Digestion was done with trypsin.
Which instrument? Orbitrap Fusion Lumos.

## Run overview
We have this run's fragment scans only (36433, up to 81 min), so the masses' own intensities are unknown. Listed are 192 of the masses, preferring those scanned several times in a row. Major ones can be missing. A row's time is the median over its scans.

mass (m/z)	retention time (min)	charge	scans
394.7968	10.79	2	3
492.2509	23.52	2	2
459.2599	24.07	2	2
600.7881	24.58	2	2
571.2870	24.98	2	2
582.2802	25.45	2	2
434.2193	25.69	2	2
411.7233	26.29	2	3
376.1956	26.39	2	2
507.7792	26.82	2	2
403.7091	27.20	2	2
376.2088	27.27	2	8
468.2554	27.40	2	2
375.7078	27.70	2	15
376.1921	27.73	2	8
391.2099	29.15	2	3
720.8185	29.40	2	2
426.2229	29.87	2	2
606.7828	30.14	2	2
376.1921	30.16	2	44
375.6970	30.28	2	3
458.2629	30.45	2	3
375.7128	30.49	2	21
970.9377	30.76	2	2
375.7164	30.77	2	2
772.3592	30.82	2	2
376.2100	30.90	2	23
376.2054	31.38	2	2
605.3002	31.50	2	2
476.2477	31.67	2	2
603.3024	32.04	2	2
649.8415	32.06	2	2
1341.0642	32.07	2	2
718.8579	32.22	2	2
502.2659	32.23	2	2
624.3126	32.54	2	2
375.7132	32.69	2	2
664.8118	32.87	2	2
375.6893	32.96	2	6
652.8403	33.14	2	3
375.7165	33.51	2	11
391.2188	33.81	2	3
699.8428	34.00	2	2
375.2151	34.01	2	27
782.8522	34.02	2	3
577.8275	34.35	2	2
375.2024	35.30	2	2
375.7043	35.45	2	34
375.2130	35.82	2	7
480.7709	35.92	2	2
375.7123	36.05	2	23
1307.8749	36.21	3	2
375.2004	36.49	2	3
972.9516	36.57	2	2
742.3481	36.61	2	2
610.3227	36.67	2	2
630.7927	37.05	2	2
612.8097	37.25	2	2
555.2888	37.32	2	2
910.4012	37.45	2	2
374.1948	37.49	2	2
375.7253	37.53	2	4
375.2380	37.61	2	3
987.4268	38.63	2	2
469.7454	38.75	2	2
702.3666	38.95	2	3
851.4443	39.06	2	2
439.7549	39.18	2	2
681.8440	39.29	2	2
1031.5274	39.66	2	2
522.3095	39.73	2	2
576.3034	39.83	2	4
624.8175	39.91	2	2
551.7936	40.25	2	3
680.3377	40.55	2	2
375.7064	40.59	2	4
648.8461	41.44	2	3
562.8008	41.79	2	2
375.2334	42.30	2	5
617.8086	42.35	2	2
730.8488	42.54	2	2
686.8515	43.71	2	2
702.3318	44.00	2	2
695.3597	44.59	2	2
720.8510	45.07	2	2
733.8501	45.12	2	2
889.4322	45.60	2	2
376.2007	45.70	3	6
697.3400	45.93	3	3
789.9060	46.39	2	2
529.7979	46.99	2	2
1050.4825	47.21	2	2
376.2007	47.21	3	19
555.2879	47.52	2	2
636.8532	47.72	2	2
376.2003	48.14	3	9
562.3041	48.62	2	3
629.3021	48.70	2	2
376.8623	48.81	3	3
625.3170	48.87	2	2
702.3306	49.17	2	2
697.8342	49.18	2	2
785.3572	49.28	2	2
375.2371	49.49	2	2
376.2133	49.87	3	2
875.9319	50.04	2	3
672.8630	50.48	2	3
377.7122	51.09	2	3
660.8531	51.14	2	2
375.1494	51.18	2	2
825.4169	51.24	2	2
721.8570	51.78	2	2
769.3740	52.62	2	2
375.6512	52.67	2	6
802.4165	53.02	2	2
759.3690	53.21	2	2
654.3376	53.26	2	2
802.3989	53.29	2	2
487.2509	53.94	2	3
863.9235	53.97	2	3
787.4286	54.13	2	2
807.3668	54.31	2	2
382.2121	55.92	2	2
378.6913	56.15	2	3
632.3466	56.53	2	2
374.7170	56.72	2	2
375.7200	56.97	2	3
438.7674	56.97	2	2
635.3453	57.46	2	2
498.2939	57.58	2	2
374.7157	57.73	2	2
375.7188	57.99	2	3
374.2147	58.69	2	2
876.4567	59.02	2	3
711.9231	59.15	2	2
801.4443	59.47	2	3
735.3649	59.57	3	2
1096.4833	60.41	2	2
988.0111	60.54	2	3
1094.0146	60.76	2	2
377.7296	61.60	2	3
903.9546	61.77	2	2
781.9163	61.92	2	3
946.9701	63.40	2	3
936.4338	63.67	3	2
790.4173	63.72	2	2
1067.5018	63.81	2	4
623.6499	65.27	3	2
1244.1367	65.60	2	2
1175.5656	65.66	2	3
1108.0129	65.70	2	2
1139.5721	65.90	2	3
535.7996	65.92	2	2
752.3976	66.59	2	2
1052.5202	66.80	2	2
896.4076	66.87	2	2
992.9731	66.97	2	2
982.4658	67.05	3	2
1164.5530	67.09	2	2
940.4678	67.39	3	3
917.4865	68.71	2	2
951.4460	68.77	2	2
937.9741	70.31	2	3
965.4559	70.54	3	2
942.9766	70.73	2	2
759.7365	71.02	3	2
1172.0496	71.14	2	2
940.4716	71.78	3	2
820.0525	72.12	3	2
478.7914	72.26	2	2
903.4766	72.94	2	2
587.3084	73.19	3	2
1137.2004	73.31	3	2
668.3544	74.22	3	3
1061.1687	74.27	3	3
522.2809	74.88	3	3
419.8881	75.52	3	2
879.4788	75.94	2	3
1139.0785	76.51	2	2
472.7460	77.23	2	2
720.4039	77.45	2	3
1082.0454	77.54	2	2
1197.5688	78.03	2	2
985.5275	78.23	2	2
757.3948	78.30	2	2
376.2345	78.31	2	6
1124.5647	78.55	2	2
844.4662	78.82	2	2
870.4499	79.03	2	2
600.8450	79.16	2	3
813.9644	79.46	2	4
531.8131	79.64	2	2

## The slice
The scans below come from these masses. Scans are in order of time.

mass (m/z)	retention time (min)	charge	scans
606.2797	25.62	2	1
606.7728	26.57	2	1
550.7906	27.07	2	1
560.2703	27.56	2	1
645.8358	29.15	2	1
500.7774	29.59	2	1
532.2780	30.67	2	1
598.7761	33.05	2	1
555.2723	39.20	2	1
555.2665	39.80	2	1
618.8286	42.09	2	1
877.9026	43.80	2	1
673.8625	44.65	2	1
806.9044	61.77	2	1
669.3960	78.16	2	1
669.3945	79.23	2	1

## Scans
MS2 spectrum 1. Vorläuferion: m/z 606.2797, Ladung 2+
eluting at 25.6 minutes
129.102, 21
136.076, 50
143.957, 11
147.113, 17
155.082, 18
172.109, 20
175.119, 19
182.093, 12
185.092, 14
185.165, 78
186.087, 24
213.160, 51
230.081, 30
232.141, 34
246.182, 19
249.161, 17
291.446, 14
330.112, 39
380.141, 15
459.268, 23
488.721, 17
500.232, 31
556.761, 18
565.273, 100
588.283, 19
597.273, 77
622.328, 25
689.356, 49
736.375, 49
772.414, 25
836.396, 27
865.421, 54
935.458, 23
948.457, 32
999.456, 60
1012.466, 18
Peak assignments:
imm. Y	136.076
a(2)	172.109
y(1)	175.119
b(2)-18	182.093
y(2)	232.141
b(3)-17	330.112
y(4)	459.268
precursor-18(2+)	597.273
y(5)	622.328
y(6)	736.375
y(7)	865.421
y(8)-64	948.457
Candidate: QAM[Oxidation]ENYNIGR
Confidence in the match: 99%

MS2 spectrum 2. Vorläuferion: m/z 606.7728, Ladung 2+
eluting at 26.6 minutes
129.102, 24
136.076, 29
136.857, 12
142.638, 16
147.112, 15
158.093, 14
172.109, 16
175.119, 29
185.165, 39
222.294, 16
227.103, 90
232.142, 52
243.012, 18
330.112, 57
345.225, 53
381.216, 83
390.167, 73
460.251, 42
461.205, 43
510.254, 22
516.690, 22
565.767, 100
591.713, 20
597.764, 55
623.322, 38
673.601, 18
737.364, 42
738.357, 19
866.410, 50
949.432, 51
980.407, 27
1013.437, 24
Compared with scan 1, the neutral mass is about 0.99 Da heavier. The peaks in common include that scan's y(1) and y(2). Moved by the same mass: that scan's y(4) to 460.251, y(5) to 623.322, y(6) to 737.364, y(7) to 866.410.
Peak assignments:
imm. Y	136.076
y(1)-17	158.093
a(2)	172.109
y(1)	175.119
y(2)	232.142
b(3)-17	330.112
y(3)	345.225
y(4)	460.251
precursor-18(2+)	597.764
y(5)	623.322
y(6)	737.364
y(7)	866.410
y(8)	1013.437
Candidate: QAM[Oxidation]ENYN[Deamidated]IGR
Confidence in the match: 99%

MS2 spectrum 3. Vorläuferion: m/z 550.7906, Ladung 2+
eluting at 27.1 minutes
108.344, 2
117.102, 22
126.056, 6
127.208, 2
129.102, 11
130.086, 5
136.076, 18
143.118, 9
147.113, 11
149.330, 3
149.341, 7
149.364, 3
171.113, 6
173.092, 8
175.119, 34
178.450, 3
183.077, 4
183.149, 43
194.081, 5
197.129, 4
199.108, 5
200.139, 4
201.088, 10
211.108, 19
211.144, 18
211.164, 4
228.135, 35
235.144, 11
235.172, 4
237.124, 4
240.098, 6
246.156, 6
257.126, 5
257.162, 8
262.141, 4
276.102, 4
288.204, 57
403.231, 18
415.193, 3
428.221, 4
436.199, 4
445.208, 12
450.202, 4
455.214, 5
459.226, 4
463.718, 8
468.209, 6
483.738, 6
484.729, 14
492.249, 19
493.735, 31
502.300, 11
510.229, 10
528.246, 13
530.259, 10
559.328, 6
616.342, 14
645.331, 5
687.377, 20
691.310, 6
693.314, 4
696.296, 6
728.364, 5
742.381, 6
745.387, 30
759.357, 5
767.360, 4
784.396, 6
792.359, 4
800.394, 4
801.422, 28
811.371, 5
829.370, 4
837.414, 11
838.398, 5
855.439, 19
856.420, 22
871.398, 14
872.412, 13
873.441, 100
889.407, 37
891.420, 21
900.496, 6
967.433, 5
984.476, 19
Peak assignments:
y(1)	175.119
a(2)	200.139
b(2)-17	211.108
b(2)	228.135
internal QQ	257.126
y(2)	288.204
y(3)	403.231
y(7)-18(2+)	428.221
b(4)-17	468.209
y(8)-18(2+)	492.249
y(4)	502.300
y(5)	616.342
y(6)-17	728.364
y(6)	745.387
y(7)-18	855.439
y(7)-17	856.420
y(7)	873.441
y(8)-17	984.476
Candidate: VQQENVDLR
Confidence in the match: 99%

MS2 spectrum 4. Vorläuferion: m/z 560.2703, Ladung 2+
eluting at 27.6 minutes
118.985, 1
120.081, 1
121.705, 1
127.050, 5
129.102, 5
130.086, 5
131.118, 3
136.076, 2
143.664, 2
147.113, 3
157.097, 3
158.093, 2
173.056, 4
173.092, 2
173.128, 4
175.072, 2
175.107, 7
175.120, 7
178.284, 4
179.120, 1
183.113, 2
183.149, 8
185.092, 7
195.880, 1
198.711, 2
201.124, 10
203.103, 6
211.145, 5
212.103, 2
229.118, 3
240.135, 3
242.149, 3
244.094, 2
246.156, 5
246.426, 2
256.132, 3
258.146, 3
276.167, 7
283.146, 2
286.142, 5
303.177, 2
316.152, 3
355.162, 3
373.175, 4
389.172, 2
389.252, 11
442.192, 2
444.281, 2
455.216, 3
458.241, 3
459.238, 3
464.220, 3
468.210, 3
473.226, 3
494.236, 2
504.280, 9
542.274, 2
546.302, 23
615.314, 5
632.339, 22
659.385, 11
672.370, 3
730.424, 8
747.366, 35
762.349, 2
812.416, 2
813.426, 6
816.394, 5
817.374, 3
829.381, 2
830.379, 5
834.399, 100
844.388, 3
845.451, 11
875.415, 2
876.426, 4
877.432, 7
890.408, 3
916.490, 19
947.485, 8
Peak assignments:
y(1)-17	158.093
b(2)	173.056
internal IS-28	173.128
y(1)	175.120
internal IS-18	183.113
internal IS	201.124
internal DI	229.118
internal DQ	244.094
a(3)	258.146
y(2)	276.167
b(3)	286.142
internal DIS	316.152
b(4)-18	355.162
b(4)	373.175
y(3)	389.252
y(4)	504.280
y(5)-17	615.314
y(5)	632.339
y(6)	747.366
y(7)-18	816.394
y(7)-17	817.374
y(7)	834.399
y(8)	947.485
Candidate: GDISDQDITR
Confidence in the match: 99%

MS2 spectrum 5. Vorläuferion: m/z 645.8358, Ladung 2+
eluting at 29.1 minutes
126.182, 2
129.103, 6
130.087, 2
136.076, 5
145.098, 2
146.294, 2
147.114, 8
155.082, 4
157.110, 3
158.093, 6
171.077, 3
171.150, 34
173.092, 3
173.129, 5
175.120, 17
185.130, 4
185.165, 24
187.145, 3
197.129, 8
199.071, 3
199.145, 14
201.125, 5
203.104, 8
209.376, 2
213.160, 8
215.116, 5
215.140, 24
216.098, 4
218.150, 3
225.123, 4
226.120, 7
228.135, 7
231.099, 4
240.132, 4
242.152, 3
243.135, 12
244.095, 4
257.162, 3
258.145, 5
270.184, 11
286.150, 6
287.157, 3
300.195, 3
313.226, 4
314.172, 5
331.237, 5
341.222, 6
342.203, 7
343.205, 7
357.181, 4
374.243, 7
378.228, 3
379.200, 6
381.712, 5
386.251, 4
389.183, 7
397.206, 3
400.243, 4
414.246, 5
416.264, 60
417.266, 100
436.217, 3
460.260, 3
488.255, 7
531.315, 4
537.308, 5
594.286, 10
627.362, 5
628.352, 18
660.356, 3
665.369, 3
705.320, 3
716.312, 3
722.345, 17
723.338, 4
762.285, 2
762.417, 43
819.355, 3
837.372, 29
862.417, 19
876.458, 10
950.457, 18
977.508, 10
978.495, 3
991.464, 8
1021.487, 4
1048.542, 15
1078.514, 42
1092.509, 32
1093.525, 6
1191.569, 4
Peak assignments:
y(1)-18	157.110
y(1)-17	158.093
y(1)	175.120
a(2)	185.165
b(2)	213.160
internal VGA	228.135
internal GAI	242.152
b(3)	270.184
a(4)	313.226
b(4)	341.222
internal IDQ	357.181
y(4)	436.217
y(6)	594.286
y(7)-17	705.320
y(7)	722.345
y(8)-18	819.355
y(8)	837.372
y(9)	950.457
y(10)	1021.487
y(11)	1078.514
Candidate: LVGAIDQGTSSSR
Confidence in the match: 99%

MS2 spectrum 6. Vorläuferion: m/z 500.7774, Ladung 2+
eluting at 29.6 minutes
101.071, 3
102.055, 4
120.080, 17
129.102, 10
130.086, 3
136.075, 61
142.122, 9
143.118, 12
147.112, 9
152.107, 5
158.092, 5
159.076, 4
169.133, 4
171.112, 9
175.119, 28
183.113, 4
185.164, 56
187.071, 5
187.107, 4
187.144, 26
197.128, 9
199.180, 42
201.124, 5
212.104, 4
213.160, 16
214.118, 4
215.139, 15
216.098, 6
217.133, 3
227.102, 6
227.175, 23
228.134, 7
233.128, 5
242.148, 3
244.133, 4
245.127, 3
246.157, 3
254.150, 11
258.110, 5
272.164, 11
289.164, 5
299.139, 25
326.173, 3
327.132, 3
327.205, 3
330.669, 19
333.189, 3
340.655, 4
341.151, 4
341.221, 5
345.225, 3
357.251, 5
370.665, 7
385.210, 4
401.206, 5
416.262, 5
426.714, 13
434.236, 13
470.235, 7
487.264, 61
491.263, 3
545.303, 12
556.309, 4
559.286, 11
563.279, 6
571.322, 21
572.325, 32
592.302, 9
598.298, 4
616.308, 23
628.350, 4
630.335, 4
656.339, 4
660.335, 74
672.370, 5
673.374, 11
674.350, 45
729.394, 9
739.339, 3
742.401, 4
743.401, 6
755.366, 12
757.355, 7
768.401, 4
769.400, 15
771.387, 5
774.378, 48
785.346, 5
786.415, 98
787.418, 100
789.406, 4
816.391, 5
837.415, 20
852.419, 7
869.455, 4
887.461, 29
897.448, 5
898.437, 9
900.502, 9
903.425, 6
Peak assignments:
imm. E	102.055
y(1)-17	158.092
y(1)	175.119
a(2)	199.180
b(2)	227.175
y(2)-17	245.127
y(6)(2+)	330.669
y(3)	333.189
b(3)	341.221
y(4)	434.236
y(5)	563.279
y(6)	660.335
y(7)-17	757.355
y(7)	774.378
y(8)-18	869.455
y(8)	887.461
Candidate: LLNPETASR
Confidence in the match: 98%

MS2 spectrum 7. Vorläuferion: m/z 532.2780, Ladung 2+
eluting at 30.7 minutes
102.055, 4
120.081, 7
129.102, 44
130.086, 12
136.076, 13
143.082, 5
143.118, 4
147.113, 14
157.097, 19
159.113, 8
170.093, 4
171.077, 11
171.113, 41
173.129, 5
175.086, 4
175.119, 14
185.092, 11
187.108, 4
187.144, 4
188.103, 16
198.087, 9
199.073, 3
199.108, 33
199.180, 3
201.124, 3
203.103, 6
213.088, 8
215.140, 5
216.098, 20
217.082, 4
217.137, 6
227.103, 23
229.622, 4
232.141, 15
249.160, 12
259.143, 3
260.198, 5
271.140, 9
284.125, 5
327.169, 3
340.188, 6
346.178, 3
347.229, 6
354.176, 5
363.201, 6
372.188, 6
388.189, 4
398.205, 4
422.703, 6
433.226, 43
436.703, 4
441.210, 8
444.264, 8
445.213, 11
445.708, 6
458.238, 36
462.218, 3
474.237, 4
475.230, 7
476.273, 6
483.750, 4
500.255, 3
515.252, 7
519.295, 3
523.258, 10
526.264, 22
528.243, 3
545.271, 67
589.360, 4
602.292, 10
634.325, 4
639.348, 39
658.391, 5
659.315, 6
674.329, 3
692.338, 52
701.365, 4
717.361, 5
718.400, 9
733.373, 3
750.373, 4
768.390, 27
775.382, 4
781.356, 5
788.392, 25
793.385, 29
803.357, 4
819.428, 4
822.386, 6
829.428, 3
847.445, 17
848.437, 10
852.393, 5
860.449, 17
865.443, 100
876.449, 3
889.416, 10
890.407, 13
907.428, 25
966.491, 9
Peak assignments:
imm. E	102.055
y(1)-18	129.102
y(1)-17	130.086
y(1)	147.113
a(2)	188.103
b(2)-18	198.087
b(2)-17	199.073
b(2)	216.098
y(2)	260.198
y(3)	347.229
y(4)	476.273
precursor-17(2+)	523.258
y(5)	589.360
y(6)-17	701.365
y(6)	718.400
y(7)-18	829.428
y(7)	847.445
Candidate: NTEEIESLK at M+1
Confidence in the match: 85%

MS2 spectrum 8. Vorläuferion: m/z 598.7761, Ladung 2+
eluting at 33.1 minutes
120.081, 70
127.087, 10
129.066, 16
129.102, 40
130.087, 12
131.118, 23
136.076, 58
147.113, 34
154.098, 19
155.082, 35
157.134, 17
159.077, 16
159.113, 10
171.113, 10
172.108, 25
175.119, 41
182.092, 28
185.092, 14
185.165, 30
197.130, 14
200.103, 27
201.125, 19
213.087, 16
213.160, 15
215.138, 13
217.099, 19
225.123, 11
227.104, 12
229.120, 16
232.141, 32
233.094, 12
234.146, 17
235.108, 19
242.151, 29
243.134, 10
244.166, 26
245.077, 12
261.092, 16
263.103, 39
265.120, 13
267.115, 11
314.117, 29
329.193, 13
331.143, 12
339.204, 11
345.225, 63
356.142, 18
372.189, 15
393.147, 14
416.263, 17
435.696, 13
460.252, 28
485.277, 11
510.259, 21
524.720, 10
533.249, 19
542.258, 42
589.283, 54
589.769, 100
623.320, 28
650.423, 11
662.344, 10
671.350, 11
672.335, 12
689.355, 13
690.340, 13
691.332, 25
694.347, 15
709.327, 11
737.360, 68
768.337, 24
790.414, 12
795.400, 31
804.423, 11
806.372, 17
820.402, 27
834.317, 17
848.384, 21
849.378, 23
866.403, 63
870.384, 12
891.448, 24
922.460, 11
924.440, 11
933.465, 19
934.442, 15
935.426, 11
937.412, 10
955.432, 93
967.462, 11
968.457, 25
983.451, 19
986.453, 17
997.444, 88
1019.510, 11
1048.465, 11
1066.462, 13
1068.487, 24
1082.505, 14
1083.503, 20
Compared with scan 2, this peptide measures about 15.99 Da lighter. The peaks in common include that scan's y(1), y(2), y(3), y(4), y(5), y(6) and y(7). Shifted by that mass: scan 2's y(8) to 997.444.
Peak assignments:
imm. Y	136.076
a(2)	172.108
y(1)	175.119
b(2)-18	182.092
b(2)	200.103
y(2)	232.141
b(3)-17	314.117
b(3)	331.143
y(3)	345.225
y(4)	460.252
precursor-18(2+)	589.769
y(5)	623.320
y(6)	737.360
b(7)-18	834.317
y(7)-18	848.384
y(7)-17	849.378
y(7)	866.403
y(8)	997.444
y(9)	1068.487
Candidate: QAMENYN[Deamidated]IGR
Confidence in the match: 99%

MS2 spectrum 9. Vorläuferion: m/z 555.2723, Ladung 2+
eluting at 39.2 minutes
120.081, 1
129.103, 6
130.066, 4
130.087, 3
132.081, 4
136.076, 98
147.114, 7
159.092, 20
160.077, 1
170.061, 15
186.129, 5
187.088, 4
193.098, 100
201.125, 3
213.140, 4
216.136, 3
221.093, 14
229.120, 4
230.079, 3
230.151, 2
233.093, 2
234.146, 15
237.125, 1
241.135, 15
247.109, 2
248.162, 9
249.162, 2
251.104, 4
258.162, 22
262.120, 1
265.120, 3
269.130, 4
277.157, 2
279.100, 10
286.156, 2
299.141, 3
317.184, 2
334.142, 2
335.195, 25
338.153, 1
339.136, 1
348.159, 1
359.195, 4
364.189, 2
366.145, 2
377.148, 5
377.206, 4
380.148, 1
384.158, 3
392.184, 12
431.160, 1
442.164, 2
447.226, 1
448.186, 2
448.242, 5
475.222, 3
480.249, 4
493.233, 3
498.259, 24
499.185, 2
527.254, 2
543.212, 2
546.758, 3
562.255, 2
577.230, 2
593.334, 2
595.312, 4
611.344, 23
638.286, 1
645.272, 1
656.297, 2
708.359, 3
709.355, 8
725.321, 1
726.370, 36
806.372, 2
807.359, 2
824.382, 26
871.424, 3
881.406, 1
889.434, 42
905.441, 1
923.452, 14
Peak assignments: no assignments
Candidate: not identified

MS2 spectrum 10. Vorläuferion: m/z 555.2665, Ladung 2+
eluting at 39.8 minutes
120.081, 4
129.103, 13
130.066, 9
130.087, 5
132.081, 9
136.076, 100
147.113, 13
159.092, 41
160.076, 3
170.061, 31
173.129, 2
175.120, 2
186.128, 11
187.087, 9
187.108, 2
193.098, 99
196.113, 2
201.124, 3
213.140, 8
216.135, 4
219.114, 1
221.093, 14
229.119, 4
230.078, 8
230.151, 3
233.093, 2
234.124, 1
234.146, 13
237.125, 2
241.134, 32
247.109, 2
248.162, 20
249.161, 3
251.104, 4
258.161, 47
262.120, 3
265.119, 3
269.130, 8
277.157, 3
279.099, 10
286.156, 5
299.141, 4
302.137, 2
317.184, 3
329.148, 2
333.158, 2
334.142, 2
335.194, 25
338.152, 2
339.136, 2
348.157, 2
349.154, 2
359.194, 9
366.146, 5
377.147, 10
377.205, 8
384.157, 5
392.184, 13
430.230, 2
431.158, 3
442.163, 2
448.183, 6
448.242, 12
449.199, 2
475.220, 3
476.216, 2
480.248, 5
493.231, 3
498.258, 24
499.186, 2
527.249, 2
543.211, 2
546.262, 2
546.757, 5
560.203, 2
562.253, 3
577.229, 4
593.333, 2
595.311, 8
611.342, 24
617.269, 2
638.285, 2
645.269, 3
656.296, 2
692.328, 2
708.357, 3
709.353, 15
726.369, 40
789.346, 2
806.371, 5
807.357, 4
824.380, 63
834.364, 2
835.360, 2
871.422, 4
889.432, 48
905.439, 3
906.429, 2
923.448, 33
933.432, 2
Peak assignments: no assignments
Candidate: no peptide assigned

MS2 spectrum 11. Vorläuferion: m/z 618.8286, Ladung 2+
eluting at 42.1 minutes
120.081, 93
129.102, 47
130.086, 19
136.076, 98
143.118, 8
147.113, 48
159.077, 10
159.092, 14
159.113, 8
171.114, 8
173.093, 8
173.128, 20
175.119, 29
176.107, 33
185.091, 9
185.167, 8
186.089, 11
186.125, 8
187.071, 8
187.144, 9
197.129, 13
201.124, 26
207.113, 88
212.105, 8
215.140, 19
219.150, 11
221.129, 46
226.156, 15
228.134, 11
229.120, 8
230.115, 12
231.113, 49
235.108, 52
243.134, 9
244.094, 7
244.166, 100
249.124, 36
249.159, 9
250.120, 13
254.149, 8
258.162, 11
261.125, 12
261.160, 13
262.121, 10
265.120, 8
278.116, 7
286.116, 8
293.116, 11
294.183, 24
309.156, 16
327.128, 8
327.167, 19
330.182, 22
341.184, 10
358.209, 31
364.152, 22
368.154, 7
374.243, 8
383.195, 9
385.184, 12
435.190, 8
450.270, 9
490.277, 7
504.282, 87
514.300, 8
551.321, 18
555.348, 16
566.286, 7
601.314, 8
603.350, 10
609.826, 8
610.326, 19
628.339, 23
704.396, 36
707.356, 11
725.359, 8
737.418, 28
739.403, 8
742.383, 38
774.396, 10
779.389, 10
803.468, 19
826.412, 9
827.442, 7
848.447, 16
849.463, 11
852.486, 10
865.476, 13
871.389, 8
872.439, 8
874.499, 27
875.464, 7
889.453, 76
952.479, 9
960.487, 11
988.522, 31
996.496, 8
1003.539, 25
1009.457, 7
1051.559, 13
Peak assignments:
imm. F	120.081
y(1)-18	129.102
y(1)-17	130.086
y(1)	147.113
a(2)	221.129
y(2)-18	226.156
b(2)-18	231.113
y(2)	244.166
b(2)	249.124
internal NNG	286.116
b(3)-18	330.182
y(3)-17	341.184
y(3)	358.209
internal NNGV	385.184
y(5)	514.300
y(6)	628.339
y(7)-17	725.359
y(7)	742.383
y(8)	889.453
y(9)	988.522
Candidate: FTVFNNGVNPK
Confidence in the match: 90%

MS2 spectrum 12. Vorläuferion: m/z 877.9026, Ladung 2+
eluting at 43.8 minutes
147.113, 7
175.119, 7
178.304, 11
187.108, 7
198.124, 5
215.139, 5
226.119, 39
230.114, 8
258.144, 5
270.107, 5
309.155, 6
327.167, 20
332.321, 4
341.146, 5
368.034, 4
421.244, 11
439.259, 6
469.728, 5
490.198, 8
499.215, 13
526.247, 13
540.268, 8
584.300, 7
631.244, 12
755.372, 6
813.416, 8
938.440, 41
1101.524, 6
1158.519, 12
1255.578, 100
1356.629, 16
Peak assignments:
y(1)	175.119
internal SV	187.108
internal PQ-28	198.124
internal PQ	226.119
internal QT	230.114
b(3)	270.107
internal PQT-18	309.155
internal PQT	327.167
internal DPQ	341.146
y(8)(2+)	469.728
b(5)	499.215
y(4)	526.247
y(8)	938.440
y(9)	1101.524
y(10)	1158.519
y(11)	1255.578
y(12)	1356.629
Candidate: GDPQTPGYPSVEGMYR at M+1
Confidence in the match: 99%

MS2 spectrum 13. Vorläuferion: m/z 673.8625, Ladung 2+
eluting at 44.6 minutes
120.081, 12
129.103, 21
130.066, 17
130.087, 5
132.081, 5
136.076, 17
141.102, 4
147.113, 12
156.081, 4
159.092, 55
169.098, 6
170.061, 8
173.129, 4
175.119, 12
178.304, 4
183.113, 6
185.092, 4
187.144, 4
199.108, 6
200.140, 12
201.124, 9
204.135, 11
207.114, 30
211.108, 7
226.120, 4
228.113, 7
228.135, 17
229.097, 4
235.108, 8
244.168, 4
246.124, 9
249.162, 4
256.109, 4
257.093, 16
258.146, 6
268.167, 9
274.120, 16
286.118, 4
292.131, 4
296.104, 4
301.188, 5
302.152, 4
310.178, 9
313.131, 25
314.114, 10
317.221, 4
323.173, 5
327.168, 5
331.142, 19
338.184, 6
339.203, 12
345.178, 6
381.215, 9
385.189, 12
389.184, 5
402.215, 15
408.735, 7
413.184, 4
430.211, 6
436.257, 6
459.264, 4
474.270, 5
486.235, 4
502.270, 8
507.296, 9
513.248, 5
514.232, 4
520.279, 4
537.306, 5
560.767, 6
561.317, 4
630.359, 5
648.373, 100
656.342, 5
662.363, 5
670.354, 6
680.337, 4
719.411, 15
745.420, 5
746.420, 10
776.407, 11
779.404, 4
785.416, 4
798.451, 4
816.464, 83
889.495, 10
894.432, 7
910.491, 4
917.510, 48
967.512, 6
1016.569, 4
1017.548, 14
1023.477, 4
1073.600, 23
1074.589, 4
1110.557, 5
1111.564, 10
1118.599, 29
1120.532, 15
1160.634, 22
Peak assignments:
y(1)-18	129.103
y(1)-17	130.087
imm. Y	136.076
internal PA-28	141.102
y(1)	147.113
imm. W	159.092
internal PA	169.098
internal VT-28	173.129
internal VT-18	183.113
internal TP	199.108
internal VT	201.124
internal AY-28	207.114
internal APG	226.120
internal AY	235.108
a(2)	246.124
b(2)-18	256.109
internal GVT	258.146
internal PGL	268.167
b(2)	274.120
y(2)	310.178
b(3)-18	313.131
internal PAPG	323.173
b(3)	331.142
internal APGL	339.203
internal SGVT	345.178
y(3)	381.215
a(4)	402.215
y(8)(2+)	408.735
b(4)	430.211
internal PAPGL	436.257
y(9)(2+)	459.264
internal PGLAY	502.270
internal PAPGLA	507.296
b(5)-18	513.248
y(11)(2+)	537.306
y(6)	648.373
y(7)	719.411
y(8)	816.464
y(9)	917.510
y(11)	1073.600
y(12)	1160.634
Candidate: WSGVTPAPGLAYK
Confidence in the match: 99%

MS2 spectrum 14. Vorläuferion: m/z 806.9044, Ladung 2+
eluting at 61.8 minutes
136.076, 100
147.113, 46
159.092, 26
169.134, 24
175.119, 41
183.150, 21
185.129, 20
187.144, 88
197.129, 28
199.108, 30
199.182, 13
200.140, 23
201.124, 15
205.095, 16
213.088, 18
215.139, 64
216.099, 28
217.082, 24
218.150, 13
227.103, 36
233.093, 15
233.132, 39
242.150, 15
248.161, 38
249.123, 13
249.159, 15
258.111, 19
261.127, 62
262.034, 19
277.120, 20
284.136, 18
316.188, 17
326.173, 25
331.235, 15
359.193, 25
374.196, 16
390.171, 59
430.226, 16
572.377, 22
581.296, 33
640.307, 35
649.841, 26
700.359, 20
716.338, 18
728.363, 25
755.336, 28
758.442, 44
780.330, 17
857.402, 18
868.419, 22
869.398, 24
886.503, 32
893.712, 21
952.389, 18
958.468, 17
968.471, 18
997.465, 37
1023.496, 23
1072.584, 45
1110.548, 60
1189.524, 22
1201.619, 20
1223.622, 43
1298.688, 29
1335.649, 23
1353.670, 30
Peak assignments:
imm. Y	136.076
y(1)	175.119
b(2)-64	197.129
a(2)	233.132
b(2)	261.127
b(3)-64	326.173
b(3)	390.171
y(5)	640.307
y(6)	755.336
y(7)	868.419
y(8)	997.465
y(9)	1110.548
y(10)	1223.622
y(11)-17	1335.649
Candidate: M[Oxidation]LEILELDTNSYR
Confidence in the match: 99%

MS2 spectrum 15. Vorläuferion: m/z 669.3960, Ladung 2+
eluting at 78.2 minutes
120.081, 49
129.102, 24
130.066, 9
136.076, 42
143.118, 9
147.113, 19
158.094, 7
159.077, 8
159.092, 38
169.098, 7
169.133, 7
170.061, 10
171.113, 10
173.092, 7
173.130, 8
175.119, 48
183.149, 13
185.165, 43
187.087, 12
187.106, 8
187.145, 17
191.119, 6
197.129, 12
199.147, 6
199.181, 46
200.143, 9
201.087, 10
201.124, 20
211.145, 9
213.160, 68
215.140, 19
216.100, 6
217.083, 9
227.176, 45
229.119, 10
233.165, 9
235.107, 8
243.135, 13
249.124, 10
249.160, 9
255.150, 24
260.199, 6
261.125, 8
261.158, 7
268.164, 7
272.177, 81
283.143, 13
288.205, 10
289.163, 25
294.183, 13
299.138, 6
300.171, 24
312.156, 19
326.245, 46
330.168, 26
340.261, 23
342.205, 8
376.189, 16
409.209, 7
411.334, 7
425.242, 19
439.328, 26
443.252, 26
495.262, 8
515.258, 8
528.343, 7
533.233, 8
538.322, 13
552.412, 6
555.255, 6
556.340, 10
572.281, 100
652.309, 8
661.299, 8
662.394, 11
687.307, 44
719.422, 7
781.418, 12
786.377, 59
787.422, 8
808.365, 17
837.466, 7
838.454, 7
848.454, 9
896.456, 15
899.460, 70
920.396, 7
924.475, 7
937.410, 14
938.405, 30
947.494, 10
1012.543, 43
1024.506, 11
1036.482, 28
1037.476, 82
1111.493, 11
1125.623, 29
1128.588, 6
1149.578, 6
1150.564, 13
Peak assignments:
y(1)-17	158.094
y(1)	175.119
a(2)	185.165
b(2)	213.160
b(3)	326.245
internal ILL	340.261
a(4)	411.334
b(4)	439.328
y(4)	515.258
b(5)	552.412
y(5)-17	555.255
y(5)	572.281
y(6)	687.307
y(7)	786.377
y(8)	899.460
y(9)	1012.543
y(10)	1125.623
Candidate: LVILLVDGPQDR
Confidence in the match: 99%

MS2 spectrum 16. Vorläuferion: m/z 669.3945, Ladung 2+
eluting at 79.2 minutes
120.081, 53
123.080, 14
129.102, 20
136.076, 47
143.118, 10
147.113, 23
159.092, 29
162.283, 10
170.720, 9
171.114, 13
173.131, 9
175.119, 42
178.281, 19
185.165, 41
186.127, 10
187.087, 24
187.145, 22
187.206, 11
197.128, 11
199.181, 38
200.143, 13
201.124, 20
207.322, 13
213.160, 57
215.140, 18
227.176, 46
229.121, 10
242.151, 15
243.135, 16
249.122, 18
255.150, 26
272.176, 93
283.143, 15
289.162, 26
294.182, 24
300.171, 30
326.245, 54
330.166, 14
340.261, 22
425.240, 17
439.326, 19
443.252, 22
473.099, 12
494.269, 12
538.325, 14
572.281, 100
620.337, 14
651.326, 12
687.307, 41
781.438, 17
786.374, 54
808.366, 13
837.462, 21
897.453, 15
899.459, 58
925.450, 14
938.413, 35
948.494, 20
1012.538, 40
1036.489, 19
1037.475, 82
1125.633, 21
The same precursor as scan 15. The peaks in common include scan 15's b(4), y(1), y(5), y(6), y(7), y(8), y(9) and y(10).
Peak assignments:
y(1)	175.119
a(2)	185.165
b(2)	213.160
internal GPQ	283.143
b(3)	326.245
internal ILL	340.261
b(4)	439.326
y(5)	572.281
y(6)	687.307
y(7)	786.374
y(8)	899.459
y(9)	1012.538
y(10)	1125.633
Candidate: LVILLVDGPQDR
Confidence in the match: 99%

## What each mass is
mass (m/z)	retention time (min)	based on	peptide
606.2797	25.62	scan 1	QAM[Oxidation]ENYNIGR
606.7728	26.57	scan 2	QAM[Oxidation]ENYN[Deamidated]IGR
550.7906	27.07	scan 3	VQQENVDLR
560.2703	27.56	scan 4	GDISDQDITR
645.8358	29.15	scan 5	LVGAIDQGTSSSR
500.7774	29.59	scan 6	LLNPETASR
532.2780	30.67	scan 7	NTEEIESLK at M+1
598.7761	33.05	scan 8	QAMENYN[Deamidated]IGR
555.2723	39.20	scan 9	unknown
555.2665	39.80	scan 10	unknown
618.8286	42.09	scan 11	FTVFNNGVNPK
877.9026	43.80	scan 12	GDPQTPGYPSVEGMYR at M+1
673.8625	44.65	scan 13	WSGVTPAPGLAYK
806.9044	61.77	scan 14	M[Oxidation]LEILELDTNSYR
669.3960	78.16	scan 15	LVILLVDGPQDR
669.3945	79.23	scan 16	LVILLVDGPQDR